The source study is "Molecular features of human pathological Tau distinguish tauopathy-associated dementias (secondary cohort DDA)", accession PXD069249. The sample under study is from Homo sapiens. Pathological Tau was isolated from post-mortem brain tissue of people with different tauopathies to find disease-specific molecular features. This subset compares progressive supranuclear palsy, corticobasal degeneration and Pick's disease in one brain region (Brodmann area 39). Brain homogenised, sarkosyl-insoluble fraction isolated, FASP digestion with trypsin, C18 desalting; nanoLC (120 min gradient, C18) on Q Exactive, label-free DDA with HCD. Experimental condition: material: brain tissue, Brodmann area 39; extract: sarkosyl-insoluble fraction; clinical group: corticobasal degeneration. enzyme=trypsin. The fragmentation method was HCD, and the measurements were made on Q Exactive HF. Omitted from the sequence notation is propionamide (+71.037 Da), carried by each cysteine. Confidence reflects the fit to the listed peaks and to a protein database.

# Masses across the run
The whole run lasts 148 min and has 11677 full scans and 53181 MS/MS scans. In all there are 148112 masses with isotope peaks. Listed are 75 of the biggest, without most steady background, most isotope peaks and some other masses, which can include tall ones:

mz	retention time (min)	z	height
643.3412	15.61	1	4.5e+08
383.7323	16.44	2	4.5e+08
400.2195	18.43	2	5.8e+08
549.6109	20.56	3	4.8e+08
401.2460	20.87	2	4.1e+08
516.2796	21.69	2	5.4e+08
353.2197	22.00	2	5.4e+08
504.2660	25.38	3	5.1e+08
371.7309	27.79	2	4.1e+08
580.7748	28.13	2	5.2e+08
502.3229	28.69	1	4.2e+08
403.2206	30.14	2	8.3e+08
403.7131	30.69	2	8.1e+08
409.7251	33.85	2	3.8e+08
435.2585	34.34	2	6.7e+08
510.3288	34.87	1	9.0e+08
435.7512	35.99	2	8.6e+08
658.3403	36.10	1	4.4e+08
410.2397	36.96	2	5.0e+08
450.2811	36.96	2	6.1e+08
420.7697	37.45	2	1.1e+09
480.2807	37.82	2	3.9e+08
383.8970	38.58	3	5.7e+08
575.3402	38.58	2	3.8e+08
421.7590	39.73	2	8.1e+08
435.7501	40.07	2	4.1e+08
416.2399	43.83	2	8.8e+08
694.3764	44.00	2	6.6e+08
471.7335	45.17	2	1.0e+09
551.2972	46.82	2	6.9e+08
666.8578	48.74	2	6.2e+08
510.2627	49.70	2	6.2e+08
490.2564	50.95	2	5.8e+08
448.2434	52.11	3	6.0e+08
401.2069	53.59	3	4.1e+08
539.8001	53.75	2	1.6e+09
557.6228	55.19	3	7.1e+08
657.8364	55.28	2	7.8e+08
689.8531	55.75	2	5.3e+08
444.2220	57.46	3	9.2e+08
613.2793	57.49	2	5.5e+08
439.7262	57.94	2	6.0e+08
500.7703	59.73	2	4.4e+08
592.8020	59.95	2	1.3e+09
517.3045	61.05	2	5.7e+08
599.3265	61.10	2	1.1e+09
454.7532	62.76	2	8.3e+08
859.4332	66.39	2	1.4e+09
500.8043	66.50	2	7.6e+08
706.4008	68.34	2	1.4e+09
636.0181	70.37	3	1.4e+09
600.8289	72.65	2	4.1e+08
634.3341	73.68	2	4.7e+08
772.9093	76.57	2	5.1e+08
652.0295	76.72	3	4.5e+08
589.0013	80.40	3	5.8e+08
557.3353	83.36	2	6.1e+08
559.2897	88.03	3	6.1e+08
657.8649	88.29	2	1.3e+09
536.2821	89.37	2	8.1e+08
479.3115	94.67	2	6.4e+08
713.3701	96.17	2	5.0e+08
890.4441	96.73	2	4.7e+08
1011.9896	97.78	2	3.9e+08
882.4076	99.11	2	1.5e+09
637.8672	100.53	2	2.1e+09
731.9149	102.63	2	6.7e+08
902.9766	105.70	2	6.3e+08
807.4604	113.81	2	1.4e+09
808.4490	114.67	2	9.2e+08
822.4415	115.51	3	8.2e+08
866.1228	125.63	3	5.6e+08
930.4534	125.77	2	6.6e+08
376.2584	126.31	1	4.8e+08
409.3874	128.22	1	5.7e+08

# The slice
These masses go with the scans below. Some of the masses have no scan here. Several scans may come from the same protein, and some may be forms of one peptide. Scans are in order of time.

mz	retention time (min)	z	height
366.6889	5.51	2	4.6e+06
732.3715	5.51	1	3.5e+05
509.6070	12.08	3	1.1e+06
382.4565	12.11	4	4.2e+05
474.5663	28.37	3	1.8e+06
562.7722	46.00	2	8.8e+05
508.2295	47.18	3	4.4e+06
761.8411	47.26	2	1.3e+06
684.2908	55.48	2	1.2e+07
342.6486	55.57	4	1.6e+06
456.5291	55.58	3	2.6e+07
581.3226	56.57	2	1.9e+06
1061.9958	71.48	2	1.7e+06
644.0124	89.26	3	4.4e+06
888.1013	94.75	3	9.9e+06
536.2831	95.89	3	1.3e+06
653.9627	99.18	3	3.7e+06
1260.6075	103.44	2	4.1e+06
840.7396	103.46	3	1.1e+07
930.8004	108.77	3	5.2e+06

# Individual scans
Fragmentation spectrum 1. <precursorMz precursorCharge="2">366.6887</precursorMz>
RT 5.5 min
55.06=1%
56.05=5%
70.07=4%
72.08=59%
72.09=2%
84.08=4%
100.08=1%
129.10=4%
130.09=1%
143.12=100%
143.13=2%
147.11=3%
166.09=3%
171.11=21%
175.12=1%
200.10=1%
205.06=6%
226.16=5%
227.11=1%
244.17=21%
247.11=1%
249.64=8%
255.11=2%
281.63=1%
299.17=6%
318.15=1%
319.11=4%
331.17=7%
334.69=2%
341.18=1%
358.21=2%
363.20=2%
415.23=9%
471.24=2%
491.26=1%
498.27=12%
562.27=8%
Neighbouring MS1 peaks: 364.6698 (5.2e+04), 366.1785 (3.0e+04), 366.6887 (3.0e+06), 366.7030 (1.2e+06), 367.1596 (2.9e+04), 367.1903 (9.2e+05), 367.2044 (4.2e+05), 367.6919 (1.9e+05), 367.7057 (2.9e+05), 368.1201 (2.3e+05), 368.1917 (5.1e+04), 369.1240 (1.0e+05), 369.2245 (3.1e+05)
Peptide call: AVM[+15.9949]GNPK
Assignment confidence: 99%
Fragment assignments:
immonium P 70.07
immonium V 72.08
immonium K-NH3 84.08
y1-H2O 129.10
y1-NH3 130.09
a2 143.12
y1 147.11
b2 171.11
internal-M[+15.9949]G 205.06
y2-H2O 226.16
y2 244.17
internal-VM[+15.9949] 247.11
y5-CH4SO++ 249.64
y5++ 281.63
y6-CH4SO++ 299.17
b3 318.15
internal-M[+15.9949]GN 319.11
y6++ 331.17
prec-CH4SO++ 334.69
y3-NH3 341.18
y3 358.21
y4 415.23
y5-CH4SO 498.27
y5 562.27

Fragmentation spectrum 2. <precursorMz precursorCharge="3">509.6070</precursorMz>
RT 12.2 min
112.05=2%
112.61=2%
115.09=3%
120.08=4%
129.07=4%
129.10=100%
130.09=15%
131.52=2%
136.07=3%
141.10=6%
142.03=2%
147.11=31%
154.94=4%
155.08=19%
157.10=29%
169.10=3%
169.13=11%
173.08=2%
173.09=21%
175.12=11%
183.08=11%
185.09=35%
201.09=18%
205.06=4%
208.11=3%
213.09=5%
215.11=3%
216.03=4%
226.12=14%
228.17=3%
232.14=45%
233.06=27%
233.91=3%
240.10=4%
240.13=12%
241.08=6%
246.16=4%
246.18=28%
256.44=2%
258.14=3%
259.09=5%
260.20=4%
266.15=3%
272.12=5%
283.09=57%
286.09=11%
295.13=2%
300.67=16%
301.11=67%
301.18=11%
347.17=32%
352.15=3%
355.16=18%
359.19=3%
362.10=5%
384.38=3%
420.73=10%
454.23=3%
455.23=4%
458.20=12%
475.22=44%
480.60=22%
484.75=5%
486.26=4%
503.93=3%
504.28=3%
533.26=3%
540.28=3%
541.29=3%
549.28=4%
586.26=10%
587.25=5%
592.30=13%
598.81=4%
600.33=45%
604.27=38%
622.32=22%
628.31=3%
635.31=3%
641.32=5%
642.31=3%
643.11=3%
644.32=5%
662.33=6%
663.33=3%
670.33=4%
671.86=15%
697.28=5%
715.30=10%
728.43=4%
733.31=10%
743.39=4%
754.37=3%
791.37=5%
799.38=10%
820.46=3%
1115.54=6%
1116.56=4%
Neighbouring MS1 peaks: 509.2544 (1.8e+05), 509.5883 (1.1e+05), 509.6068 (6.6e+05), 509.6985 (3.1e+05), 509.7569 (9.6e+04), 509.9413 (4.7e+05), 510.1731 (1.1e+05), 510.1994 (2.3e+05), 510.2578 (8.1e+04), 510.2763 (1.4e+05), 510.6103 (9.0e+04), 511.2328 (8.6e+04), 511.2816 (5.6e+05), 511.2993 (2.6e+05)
Peptide call: SPVKEEEKPQEVK
Assignment confidence: 99%
Fragment assignments:
y1-H2O 129.10
y1-NH3 130.09
y1 147.11
a2 157.10
b2 185.09
y2-H2O 228.17
y2 246.18
b3-H2O 266.15
y5++ 300.67
internal-PQE 355.16
y7-NH3++ 420.73
internal-PQEV 454.23
b8-H2O++ 455.23
y12+++ 480.60
y8-H2O++ 484.75
y4-NH3 486.26
prec-NH3+++ 503.93
b5 541.29
y9-H2O++ 549.28
y5 600.33
y10++ 622.32
b11++ 641.32
b6 670.33
y11++ 671.86
y6 728.43
b7 799.38
y9 1115.54

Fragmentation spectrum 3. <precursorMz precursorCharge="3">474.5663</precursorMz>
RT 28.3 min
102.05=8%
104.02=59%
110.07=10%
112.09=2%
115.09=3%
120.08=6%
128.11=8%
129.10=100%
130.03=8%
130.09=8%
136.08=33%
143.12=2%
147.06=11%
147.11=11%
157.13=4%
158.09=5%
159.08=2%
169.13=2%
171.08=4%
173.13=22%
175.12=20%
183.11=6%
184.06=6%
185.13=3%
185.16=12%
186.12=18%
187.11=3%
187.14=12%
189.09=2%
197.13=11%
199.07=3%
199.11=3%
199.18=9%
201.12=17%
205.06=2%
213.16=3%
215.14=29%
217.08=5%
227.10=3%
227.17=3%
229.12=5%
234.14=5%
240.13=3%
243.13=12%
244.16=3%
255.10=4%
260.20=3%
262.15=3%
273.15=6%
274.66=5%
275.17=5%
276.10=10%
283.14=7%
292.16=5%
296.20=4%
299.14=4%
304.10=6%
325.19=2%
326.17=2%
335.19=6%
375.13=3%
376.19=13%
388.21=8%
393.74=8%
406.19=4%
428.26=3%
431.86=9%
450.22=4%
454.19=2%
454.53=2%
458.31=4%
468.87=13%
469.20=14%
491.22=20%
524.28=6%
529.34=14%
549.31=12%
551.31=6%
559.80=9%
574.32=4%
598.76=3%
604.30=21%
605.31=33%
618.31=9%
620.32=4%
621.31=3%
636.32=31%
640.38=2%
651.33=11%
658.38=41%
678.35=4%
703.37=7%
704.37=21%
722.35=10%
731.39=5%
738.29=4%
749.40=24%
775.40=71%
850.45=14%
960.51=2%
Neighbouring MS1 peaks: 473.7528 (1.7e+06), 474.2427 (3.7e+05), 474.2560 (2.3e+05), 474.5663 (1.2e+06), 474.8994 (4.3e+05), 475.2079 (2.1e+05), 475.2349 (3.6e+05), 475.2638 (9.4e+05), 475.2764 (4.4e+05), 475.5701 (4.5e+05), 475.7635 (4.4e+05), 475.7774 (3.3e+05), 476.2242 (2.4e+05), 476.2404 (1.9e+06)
Peptide call: CEASGKPEVQFR
Assignment confidence: 99%
Fragment assignments:
immonium E 102.05
immonium R-NH3 112.09
immonium F 120.08
a1 147.06
y1-NH3 158.09
y1 175.12
a2 276.10
b2 304.10
b3 375.13
y6++ 388.21
y9++ 524.28
y4 549.31
y10++ 559.80
y5 678.35
y6 775.40
y8 960.51
Probably co-isolated: VTISVDTSK, 2+, precursor 475.26. Ions: y1 147.11, b2 201.12, y2 234.14, y3 335.19, y6 636.32, y7 749.40, y8 850.45

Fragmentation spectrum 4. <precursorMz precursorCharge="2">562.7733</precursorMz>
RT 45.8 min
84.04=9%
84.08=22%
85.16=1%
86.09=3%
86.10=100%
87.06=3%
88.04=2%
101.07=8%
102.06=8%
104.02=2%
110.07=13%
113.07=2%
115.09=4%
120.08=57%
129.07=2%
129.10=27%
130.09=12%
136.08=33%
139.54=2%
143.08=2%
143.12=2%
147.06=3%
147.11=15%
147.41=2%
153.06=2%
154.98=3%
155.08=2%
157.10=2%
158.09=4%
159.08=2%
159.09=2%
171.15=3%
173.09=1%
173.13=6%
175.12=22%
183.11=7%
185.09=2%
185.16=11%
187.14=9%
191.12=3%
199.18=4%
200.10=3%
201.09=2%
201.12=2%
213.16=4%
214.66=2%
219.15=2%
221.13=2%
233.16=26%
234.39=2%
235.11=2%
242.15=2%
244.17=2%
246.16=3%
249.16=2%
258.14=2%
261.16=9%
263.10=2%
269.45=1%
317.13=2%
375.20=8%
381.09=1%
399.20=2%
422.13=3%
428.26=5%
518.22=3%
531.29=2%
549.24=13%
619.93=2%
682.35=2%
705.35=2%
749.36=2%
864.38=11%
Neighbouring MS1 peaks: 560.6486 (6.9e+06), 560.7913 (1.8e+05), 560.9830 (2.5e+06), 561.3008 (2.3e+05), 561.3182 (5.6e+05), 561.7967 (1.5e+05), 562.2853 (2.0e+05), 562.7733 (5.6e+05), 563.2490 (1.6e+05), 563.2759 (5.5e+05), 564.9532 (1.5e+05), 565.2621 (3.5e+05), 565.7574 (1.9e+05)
Peptide call: LFDSICNNK
Assignment confidence: 99%
Fragment assignments:
immonium K-NH3 84.08
immonium L/I 86.10
immonium N 87.06
immonium D 88.04
immonium F 120.08
y1-H2O 129.10
y1-NH3 130.09
y1 147.11
internal-SI-CO 173.13
internal-SI-H2O 183.11
internal-SI 201.12
a2 233.16
internal-FD-CO 235.11
b2 261.16
internal-FD 263.10
y3 375.20
y4 549.24
y6 749.36
b7 864.38

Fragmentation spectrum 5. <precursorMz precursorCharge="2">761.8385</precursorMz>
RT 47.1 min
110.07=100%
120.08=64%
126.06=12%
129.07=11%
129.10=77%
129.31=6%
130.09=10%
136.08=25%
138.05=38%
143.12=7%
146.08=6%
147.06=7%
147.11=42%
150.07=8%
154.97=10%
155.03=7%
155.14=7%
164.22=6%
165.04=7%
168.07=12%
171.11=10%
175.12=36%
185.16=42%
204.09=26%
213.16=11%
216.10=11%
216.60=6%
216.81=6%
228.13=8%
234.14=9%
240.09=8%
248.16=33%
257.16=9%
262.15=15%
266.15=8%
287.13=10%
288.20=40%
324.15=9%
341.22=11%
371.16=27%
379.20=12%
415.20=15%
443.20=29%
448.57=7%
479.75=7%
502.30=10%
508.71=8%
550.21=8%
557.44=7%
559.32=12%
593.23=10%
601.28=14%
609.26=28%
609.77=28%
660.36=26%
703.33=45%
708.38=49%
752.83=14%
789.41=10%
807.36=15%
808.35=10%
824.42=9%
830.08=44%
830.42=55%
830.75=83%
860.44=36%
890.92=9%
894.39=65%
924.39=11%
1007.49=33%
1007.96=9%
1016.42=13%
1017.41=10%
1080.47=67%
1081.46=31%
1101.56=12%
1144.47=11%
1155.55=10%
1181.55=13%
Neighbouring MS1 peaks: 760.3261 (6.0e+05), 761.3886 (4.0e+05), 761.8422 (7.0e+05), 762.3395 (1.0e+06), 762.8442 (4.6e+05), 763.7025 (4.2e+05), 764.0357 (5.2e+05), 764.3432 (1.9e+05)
Peptide call: GTFHWSGNEQMTK
Assignment confidence: 99%
Fragment assignments:
immonium H 110.07
immonium F 120.08
y1-H2O 129.10
y1-NH3 130.09
y1 147.11
y2 248.16
y3 379.20
a4 415.20
b4 443.20
b9++ 508.71
y10++ 609.26
y10++ isotope 609.77
prec-H2O++ 752.83
y7 807.36
y8 894.39
b9 1016.42
y9 1080.47
b10 1144.47

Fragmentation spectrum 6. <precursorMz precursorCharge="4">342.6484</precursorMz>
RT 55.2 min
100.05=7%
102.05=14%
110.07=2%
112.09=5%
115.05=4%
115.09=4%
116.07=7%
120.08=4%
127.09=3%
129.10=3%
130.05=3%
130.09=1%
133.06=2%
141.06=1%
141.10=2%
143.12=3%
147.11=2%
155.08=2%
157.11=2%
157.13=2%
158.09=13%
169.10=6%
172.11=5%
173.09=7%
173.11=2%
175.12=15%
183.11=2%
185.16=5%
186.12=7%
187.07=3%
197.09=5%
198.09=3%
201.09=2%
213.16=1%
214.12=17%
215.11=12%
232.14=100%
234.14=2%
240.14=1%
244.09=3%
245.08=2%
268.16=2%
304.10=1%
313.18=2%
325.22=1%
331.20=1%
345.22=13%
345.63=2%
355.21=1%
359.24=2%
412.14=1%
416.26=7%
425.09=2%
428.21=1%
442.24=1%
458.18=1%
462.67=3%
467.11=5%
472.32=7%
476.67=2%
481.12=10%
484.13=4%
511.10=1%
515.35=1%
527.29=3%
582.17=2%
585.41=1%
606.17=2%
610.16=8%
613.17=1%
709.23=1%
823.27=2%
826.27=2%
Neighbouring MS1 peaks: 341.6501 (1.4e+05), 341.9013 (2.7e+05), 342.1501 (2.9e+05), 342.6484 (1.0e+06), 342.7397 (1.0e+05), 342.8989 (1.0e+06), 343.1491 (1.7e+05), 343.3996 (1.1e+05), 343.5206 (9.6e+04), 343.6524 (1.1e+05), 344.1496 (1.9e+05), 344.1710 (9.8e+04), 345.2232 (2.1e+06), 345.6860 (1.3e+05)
Peptide call: VNVDEVGGEALGR, carrying an iron(III) ion in place of three protons (+52.911 Da) at an undetermined site
Assignment confidence: 90%
Fragment assignments:
immonium E 102.05
immonium R-NH3 112.09
internal-GG 115.05
y1-H2O 157.11
y1-NH3 158.09
internal-EA-CO 173.09
y3++ 173.11
y1 175.12
a2 186.12
internal-GE 187.07
b2-NH3 197.09
internal-EA 201.09
b2 214.12
y2-NH3 215.11
y2 232.14
internal-GGE 244.09
b3 313.18
y3 345.22
y4 416.26
b4 481.12
y5-H2O 527.29
a5 582.17
b5 610.16
b6 709.23
b8 823.27

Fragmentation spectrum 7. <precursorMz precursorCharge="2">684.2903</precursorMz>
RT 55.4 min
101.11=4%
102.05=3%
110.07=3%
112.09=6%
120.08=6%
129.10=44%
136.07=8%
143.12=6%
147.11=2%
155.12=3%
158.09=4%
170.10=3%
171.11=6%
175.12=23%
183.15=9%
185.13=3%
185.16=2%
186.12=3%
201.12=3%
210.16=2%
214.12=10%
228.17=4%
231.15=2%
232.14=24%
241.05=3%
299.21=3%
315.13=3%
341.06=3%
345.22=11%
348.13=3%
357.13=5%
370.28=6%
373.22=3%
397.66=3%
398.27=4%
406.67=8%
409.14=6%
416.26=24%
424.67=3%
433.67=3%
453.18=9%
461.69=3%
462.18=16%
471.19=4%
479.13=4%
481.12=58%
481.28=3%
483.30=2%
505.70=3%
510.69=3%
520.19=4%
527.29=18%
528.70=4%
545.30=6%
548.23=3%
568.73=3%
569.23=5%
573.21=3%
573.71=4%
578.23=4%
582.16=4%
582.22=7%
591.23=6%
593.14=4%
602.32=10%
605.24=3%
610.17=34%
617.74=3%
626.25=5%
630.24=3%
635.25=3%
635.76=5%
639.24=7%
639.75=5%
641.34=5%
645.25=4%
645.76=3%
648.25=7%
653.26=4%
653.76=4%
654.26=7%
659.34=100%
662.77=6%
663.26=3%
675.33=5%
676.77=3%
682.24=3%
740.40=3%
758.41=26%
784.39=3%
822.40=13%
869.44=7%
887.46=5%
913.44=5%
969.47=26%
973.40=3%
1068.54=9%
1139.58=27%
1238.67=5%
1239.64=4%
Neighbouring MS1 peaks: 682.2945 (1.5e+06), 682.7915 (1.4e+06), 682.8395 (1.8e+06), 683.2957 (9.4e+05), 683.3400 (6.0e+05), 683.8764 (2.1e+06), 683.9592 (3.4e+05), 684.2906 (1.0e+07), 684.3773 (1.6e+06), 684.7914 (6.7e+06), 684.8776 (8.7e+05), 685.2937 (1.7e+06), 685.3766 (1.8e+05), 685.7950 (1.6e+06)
The same neutral mass as scan 6, at another charge and at about the same time. The peaks in common include scan 6's b2, b4, b5, y1, y2, y3 and y4.
Peptide call: VNVDEVGGEALGR with an iron(III) ion in place of three protons (+52.911 Da) (unlocalised)
Assignment confidence: 90%
Fragment assignments:
immonium E 102.05
immonium R-NH3 112.09
internal-LG-CO 143.12
y1-NH3 158.09
internal-LG 171.11
y1 175.12
internal-AL 185.13
a2 186.12
b2 214.12
y2 232.14
internal-GGEA 315.13
y3 345.22
y4 416.26
b4 481.12
y5-H2O 527.29
y5 545.30
y11-H2O++ 568.73
b5-NH3 593.14
y6 602.32
b5 610.17
y7-H2O 641.34
y7 659.34
y8-H2O 740.40
y8 758.41
y9-H2O 869.44
y9 887.46

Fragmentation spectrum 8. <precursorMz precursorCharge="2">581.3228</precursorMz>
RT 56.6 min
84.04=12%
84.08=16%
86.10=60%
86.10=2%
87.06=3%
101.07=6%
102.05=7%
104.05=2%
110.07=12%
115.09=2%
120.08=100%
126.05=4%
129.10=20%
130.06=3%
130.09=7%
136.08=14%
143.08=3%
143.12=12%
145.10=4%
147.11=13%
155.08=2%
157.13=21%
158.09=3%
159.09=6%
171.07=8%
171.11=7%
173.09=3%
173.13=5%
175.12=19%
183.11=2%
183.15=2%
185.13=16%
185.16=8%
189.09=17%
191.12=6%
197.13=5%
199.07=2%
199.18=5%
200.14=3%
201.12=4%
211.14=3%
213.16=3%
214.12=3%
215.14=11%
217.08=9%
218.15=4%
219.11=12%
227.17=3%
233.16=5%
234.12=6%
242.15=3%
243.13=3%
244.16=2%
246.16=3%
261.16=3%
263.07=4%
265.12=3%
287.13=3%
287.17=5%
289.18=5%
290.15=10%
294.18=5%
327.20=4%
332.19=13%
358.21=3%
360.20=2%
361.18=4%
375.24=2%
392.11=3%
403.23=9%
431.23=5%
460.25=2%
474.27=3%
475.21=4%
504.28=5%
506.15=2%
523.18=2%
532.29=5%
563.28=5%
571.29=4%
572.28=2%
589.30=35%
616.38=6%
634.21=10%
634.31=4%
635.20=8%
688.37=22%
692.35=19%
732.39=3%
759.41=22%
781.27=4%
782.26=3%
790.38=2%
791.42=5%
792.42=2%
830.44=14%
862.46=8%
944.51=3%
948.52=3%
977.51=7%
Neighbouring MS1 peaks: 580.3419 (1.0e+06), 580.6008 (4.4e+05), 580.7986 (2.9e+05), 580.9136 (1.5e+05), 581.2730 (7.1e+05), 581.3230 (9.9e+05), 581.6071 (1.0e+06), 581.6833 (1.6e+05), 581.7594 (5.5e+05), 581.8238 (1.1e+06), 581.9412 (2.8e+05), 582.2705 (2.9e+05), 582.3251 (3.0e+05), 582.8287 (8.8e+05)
Peptide call: ALFAAVGTAGQR
Assignment confidence: 99%
Fragment assignments:
immonium Q-NH3 84.04
immonium L/I 86.10
immonium Q 101.07
internal-AA-CO 115.09
immonium F 120.08
internal-AA 143.08
internal-AV-CO 143.12
internal-TA-CO 145.10
internal-TA-H2O 155.08
a2 157.13
y1-NH3 158.09
internal-AV 171.11
internal-TA 173.09
y1 175.12
b2 185.13
internal-FA-CO 191.12
internal-FA 219.11
internal-LF-CO 233.16
internal-AAV 242.15
internal-LF 261.16
internal-GTAG 287.13
internal-FAA 290.15
b3 332.19
y3 360.20
a4 375.24
b4 403.23
y4 431.23
b5 474.27
y5 532.29
y6-H2O 571.29
y6-NH3 572.28
y6 589.30
y7 688.37
y8 759.41
y9 830.44
y10 977.51

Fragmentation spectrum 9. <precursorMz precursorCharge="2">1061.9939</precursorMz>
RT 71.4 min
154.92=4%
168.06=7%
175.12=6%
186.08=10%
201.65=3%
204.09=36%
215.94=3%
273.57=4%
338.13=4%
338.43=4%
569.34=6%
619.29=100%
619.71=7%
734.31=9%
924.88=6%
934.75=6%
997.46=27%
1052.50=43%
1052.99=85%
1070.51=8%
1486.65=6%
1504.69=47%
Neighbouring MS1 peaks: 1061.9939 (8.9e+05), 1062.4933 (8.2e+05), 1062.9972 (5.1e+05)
Peptide call: ELGLREENEGVYN[+0.9840]GSWGGR
Assignment confidence: 90%
Fragment assignments:
y1 175.12
b5 569.34
y6 619.29
y7 734.31
y18++ 997.46
b9-H2O 1052.50
prec-H2O++ 1052.99
b9 1070.51
b13-H2O 1486.65
b13 1504.69

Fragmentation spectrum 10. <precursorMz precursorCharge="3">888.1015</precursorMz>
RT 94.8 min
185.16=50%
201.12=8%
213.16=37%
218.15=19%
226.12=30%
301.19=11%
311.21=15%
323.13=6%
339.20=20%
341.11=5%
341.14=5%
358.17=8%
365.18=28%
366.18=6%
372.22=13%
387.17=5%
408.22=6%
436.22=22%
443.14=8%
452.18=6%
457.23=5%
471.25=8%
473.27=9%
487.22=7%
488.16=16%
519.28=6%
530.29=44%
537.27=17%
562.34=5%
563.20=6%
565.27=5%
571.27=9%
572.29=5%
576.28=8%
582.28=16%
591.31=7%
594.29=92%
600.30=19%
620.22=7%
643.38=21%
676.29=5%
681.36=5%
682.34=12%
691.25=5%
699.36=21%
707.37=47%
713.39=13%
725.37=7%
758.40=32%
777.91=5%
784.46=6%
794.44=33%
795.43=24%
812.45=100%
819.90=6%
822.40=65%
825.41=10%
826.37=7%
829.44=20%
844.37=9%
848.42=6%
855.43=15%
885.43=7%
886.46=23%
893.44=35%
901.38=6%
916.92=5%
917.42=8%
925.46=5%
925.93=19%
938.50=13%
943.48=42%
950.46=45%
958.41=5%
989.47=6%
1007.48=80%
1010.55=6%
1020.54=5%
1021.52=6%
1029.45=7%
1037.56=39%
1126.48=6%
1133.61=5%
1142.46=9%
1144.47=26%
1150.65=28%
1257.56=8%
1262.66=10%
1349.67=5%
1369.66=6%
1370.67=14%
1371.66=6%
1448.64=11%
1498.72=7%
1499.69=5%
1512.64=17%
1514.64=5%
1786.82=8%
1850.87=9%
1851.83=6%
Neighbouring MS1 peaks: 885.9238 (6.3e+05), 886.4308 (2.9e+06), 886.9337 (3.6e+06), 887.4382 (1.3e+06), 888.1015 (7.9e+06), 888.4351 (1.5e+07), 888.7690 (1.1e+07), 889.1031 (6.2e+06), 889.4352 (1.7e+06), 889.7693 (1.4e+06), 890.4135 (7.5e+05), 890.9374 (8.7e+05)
Peptide call: VLEDNKLPGAICSLTCGGADIGTAMA
Assignment confidence: 90%
Fragment assignments:
a2 185.16
b2 213.16
internal-PGA 226.12
internal-LPGA 339.20
b4 457.23
internal-DNKL 471.25
internal-EDNK 487.22
b10++ 519.28
b5 571.27
b6-H2O 681.36
b6-NH3 682.34
b6 699.36
a7 784.46
b7-H2O 794.44
b7-NH3 795.43
b7 812.45
b10-NH3 1020.54
b10 1037.56
b11-NH3 1133.61
b11 1150.65
y15 1512.64
y19 1850.87

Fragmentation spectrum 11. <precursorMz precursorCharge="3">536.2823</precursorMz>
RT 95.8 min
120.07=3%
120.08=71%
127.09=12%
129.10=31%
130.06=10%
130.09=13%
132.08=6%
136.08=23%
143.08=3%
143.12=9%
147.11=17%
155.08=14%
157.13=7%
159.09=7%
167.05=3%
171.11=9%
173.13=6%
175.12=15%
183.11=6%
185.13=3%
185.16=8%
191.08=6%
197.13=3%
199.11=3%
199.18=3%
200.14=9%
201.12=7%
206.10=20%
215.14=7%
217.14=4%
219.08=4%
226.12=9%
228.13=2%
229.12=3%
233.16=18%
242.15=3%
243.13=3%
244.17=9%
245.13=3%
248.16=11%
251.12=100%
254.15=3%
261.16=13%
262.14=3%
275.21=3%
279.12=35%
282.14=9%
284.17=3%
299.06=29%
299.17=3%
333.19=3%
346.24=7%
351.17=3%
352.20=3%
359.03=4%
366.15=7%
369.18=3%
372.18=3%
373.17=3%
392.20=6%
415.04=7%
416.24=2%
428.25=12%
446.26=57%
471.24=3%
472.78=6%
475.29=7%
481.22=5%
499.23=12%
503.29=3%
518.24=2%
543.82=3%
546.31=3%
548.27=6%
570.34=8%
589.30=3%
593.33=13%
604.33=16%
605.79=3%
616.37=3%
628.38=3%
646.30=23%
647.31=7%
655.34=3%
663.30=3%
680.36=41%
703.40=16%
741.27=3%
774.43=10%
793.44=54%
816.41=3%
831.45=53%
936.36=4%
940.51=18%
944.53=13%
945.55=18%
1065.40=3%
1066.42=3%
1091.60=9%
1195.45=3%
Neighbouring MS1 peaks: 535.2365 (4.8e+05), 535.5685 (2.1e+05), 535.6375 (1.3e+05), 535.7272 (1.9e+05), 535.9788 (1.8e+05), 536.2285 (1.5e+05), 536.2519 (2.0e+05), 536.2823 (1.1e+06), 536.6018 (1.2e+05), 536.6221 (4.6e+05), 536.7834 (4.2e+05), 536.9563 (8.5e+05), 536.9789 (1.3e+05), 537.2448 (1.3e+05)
Peptide call: [-17.0265]-QAVSM[+15.9949]FLGAVEEAKK
Assignment confidence: 90%
Fragment assignments:
immonium F 120.08
y1-H2O 129.10
y1-NH3 130.09
y1 147.11
a2 155.08
internal-GAV 228.13
internal-LGA 242.15
a3 254.15
y2 275.21
b3 282.14
y3 346.24
b4-H2O 351.17
y6++ 352.20
b4 369.18
y8++ 416.24
y9++ 472.78
y4 475.29
y10++ 546.31
y5 604.33
y6 703.40
y7 774.43
y8 831.45
y9 944.53
y10 1091.60

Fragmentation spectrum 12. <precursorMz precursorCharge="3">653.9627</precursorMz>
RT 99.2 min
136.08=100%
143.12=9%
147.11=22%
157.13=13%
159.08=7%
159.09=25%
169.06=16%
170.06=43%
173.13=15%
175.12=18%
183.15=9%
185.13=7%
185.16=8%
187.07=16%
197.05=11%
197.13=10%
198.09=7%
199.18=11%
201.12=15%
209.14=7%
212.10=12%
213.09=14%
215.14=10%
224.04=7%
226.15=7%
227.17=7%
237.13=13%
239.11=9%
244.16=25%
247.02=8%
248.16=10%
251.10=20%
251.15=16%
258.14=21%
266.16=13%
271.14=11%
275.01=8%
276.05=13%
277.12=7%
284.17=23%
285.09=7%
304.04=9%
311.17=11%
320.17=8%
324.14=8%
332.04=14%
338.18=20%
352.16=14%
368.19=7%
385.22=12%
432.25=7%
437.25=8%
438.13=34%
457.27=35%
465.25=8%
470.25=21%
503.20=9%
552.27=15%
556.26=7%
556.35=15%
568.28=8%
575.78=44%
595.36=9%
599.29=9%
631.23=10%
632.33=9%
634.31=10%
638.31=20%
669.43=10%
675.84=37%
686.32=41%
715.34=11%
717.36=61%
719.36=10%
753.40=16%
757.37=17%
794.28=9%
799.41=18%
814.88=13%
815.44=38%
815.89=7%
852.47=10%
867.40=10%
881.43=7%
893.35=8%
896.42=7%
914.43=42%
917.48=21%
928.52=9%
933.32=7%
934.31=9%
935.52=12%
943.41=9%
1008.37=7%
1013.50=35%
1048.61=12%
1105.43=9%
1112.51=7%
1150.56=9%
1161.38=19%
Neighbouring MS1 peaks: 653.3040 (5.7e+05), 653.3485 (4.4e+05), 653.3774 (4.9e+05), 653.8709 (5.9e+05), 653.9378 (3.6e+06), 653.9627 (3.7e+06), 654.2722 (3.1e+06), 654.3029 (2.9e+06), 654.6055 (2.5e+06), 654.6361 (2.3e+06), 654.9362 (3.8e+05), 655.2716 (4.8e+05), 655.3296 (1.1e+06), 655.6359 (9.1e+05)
Peptide call: VGNPWDPNVLYGPLHTK and an iron(III) ion in place of three protons (+52.911 Da), position not fixed by the fragments
Assignment confidence: 40%
Fragment assignments:
immonium Y 136.08
y1 147.11
immonium W 159.09
y2 248.16
b3 271.14
b4 368.19
y3 385.22
y5 595.36
y7 815.44
y8 928.52
b8 933.32

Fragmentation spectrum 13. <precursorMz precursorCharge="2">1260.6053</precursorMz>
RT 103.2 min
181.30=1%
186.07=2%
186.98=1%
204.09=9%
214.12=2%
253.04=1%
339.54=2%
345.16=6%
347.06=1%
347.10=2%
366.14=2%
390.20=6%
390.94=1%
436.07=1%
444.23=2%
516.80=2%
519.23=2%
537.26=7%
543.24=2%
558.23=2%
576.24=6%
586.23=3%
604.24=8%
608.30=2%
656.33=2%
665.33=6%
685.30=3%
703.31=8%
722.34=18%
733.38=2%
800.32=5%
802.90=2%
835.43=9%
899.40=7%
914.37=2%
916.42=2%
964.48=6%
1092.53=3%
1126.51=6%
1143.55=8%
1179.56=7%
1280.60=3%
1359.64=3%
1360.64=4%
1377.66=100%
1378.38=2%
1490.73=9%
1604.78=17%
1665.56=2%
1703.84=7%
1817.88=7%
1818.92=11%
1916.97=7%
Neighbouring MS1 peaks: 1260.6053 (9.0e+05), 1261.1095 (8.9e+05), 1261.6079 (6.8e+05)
Peptide call: GSDCGIVNVNIPTSGAEIGGAFGGEK
Assignment confidence: 99%
Fragment assignments:
internal-VN 214.12
internal-CGI 345.16
internal-DCG 347.10
y4 390.20
internal-CGIV 444.23
y5 537.26
internal-PTSGAE 543.24
a6 576.24
b6-H2O 586.23
b6 604.24
y6 608.30
y7 665.33
b7-H2O 685.30
b7 703.31
y8 722.34
b8-NH3 800.32
y17++ 802.90
y9 835.43
b9-NH3 899.40
b9 916.42
y10 964.48
y12 1092.53
b11-NH3 1126.51
b11 1143.55
y13 1179.56
y14 1280.60
y15-H2O 1359.64
y15-NH3 1360.64
y15 1377.66
y16 1490.73
y17 1604.78
y18 1703.84
y19 1817.88
y20 1916.97

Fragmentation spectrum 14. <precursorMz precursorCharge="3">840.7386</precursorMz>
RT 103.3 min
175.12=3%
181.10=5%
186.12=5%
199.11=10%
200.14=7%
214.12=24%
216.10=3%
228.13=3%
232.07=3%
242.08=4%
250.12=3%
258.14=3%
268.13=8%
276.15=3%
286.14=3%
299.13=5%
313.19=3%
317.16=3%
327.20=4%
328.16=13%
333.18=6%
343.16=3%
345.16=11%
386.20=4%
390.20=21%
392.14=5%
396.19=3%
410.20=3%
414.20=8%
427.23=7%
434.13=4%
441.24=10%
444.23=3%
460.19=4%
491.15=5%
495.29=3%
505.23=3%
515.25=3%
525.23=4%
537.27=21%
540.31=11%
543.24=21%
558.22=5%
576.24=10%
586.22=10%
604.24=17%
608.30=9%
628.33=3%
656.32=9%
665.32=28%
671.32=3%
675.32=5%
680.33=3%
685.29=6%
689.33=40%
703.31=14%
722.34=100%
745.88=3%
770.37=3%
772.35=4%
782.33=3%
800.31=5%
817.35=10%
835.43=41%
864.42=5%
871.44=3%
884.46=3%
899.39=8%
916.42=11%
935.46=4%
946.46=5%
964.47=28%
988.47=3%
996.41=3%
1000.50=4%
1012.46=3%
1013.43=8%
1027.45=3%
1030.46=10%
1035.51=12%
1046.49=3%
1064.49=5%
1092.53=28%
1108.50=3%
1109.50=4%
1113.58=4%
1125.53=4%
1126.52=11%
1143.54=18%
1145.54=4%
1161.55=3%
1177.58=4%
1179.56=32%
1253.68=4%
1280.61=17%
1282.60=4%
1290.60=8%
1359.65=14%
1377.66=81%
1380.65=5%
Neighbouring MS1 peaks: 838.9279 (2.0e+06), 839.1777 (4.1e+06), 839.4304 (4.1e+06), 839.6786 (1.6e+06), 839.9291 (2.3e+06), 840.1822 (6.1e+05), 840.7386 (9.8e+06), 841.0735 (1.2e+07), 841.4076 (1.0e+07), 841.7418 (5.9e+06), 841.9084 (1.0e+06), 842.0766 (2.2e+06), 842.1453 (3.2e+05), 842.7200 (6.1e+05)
The same neutral mass as scan 13, at another charge and at about the same time. Shared peaks include scan 13's y7, y8, y9, y10, y12, y13, y14 and y15.
Peptide call: GSDCGIVNVNIPTSGAEIGGAFGGEK
Assignment confidence: 99%
Fragment assignments:
internal-PT-H2O 181.10
internal-VN-CO 186.12
internal-PT 199.11
internal-NI-CO 200.14
internal-VN 214.12
internal-SGA 216.10
internal-NI 228.13
internal-CG 232.07
b3-H2O 242.08
y2-H2O 258.14
internal-PTS-H2O 268.13
y2 276.15
internal-PTS 286.14
internal-VNV 313.19
internal-IVN 327.20
internal-NVN 328.16
y3 333.18
internal-PTSG 343.16
internal-CGI 345.16
y4 390.20
internal-PTSGA 414.20
internal-VNVN 427.23
b4 434.13
internal-NVNI 441.24
internal-CGIV 444.23
internal-DCGI 460.19
b5 491.15
y5 537.27
internal-PTSGAE 543.24
a6 576.24
b6-H2O 586.22
b6 604.24
y6 608.30
y7 665.32
a7 675.32
y15-H2O++ 680.33
b7-H2O 685.29
y15++ 689.33
b7 703.31
y8 722.34
y16++ 745.88
b8 817.35
y9 835.43
b9-NH3 899.39
b9 916.42
y10-H2O 946.46
y10 964.47
b10-NH3 1013.43
b10 1030.46
y11 1035.51
y12 1092.53
b11-H2O 1125.53
b11-NH3 1126.52
b11 1143.54
y13-H2O 1161.55
y13 1179.56
y14 1280.61
y15-H2O 1359.65
y15 1377.66

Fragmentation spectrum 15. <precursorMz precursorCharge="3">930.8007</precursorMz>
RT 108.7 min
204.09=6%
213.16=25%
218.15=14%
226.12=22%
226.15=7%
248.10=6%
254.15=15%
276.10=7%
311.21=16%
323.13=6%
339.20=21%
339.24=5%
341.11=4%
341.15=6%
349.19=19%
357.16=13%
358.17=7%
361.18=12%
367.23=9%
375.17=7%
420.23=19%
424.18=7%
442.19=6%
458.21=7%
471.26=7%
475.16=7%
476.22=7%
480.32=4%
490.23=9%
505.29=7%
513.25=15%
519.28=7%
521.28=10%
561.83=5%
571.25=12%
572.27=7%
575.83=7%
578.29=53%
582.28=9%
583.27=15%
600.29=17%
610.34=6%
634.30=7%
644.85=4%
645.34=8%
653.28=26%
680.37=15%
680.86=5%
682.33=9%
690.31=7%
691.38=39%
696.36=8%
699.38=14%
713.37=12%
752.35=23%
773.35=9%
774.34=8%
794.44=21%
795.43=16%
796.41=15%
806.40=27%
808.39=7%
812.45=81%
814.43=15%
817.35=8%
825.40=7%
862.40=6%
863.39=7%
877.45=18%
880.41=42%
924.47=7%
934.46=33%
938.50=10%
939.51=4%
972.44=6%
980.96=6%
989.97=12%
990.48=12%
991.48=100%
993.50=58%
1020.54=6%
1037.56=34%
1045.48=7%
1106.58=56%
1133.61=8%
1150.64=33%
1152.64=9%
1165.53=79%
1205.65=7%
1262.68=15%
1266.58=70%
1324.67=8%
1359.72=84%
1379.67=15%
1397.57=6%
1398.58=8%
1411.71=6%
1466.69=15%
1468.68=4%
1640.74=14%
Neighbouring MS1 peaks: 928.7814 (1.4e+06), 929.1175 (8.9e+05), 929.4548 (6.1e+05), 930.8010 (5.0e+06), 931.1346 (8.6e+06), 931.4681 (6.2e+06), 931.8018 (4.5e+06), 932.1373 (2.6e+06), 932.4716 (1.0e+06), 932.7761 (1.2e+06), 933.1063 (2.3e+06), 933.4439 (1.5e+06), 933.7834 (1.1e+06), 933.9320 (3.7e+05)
Against scan 10, this peptide measures about 128.10 Da heavier. The peaks in common include scan 10's b2, b7, b10, b10++ and b11. Moved by the same mass: scan 10's y15 to 1640.74 (y16 here).
Peptide call: VLEDNKLPGAICSLTCGGADIGTAMAK
Assignment confidence: 99%
Fragment assignments:
b2 213.16
y2 218.15
internal-PGA 226.12
internal-TC-CO 248.10
internal-TC 276.10
internal-LPGA 339.20
internal-KLP 339.24
y3 349.19
internal-ICS-H2O 357.16
internal-ICS 375.17
y4 420.23
internal-DNKL 471.26
internal-CSLT 476.22
internal-PGAIC 513.25
b10++ 519.28
y5 521.28
b11++ 575.83
y6 578.29
y12++ 583.27
b6-NH3 682.33
y7 691.38
b7-H2O 794.44
b7-NH3 795.43
y8 806.40
b7 812.45
y9 877.45
y10 934.46
y20-H2O++ 980.96
y20++ 989.97
y11 991.48
b10-NH3 1020.54
b10 1037.56
b11-NH3 1133.61
b11 1150.64
y12 1165.53
y13 1266.58
y14 1379.67
b13 1411.71
y15 1466.69
y16 1640.74

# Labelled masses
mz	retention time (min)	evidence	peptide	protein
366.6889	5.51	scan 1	AVM[+15.9949]GNPK	HBB (or a close relative)
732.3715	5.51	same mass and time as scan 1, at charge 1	AVM[+15.9949]GNPK	HBB (or a close relative)
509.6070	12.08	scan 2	SPVKEEEKPQEVK	NEFH
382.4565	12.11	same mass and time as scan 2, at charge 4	SPVKEEEKPQEVK	NEFH
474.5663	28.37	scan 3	CEASGKPEVQFR	L1CAM
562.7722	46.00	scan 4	LFDSICNNK	GNAO1 (or a close relative)
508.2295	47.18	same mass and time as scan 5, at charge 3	GTFHWSGNEQMTK	MAT2B
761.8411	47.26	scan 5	GTFHWSGNEQMTK	MAT2B
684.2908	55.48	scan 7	VNVDEVGGEALGR with an iron(III) ion in place of three protons (+52.911 Da) (unlocalised)	HBB (or a close relative)
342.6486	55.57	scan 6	VNVDEVGGEALGR with an iron(III) ion in place of three protons (+52.911 Da) (unlocalised)	HBB (or a close relative)
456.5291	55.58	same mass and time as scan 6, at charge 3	VNVDEVGGEALGR with an iron(III) ion in place of three protons (+52.911 Da); the site is not settled	HBB (or a close relative)
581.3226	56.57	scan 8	ALFAAVGTAGQR	ALDH7A1
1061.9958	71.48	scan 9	ELGLREENEGVYN[+0.9840]GSWGGR	ALDH7A1
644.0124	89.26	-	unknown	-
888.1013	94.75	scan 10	VLEDNKLPGAICSLTCGGADIGTAMA	ALDH7A1
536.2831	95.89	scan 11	[-17.0265]-QAVSM[+15.9949]FLGAVEEAKK	ALDH7A1
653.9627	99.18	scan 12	VGNPWDPNVLYGPLHTK with an iron(III) ion in place of three protons (+52.911 Da) (unlocalised) (only a guess)	ALDH7A1, if the peptide is right
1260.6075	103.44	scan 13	GSDCGIVNVNIPTSGAEIGGAFGGEK	ALDH7A1
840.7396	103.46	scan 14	GSDCGIVNVNIPTSGAEIGGAFGGEK	ALDH7A1
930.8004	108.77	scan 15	VLEDNKLPGAICSLTCGGADIGTAMAK	ALDH7A1

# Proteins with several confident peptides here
- Scans 1, 6 and 7: 2 peptides of Hemoglobin subunit beta (HBB, P68871). These scans cover residues 19-31 and 54-60 of its 147 residues. 1 of the peptides could also come from a close relative.
- Scans 8, 9, 10, 11, 13, 14 and 15: 6 peptides of Alpha-aminoadipic semialdehyde dehydrogenase (ALDH7A1, P49419). These scans cover residues 44-62, 237-263, 318-329, 376-390 and 475-500 of its 539 residues. Scan 12 may belong here too.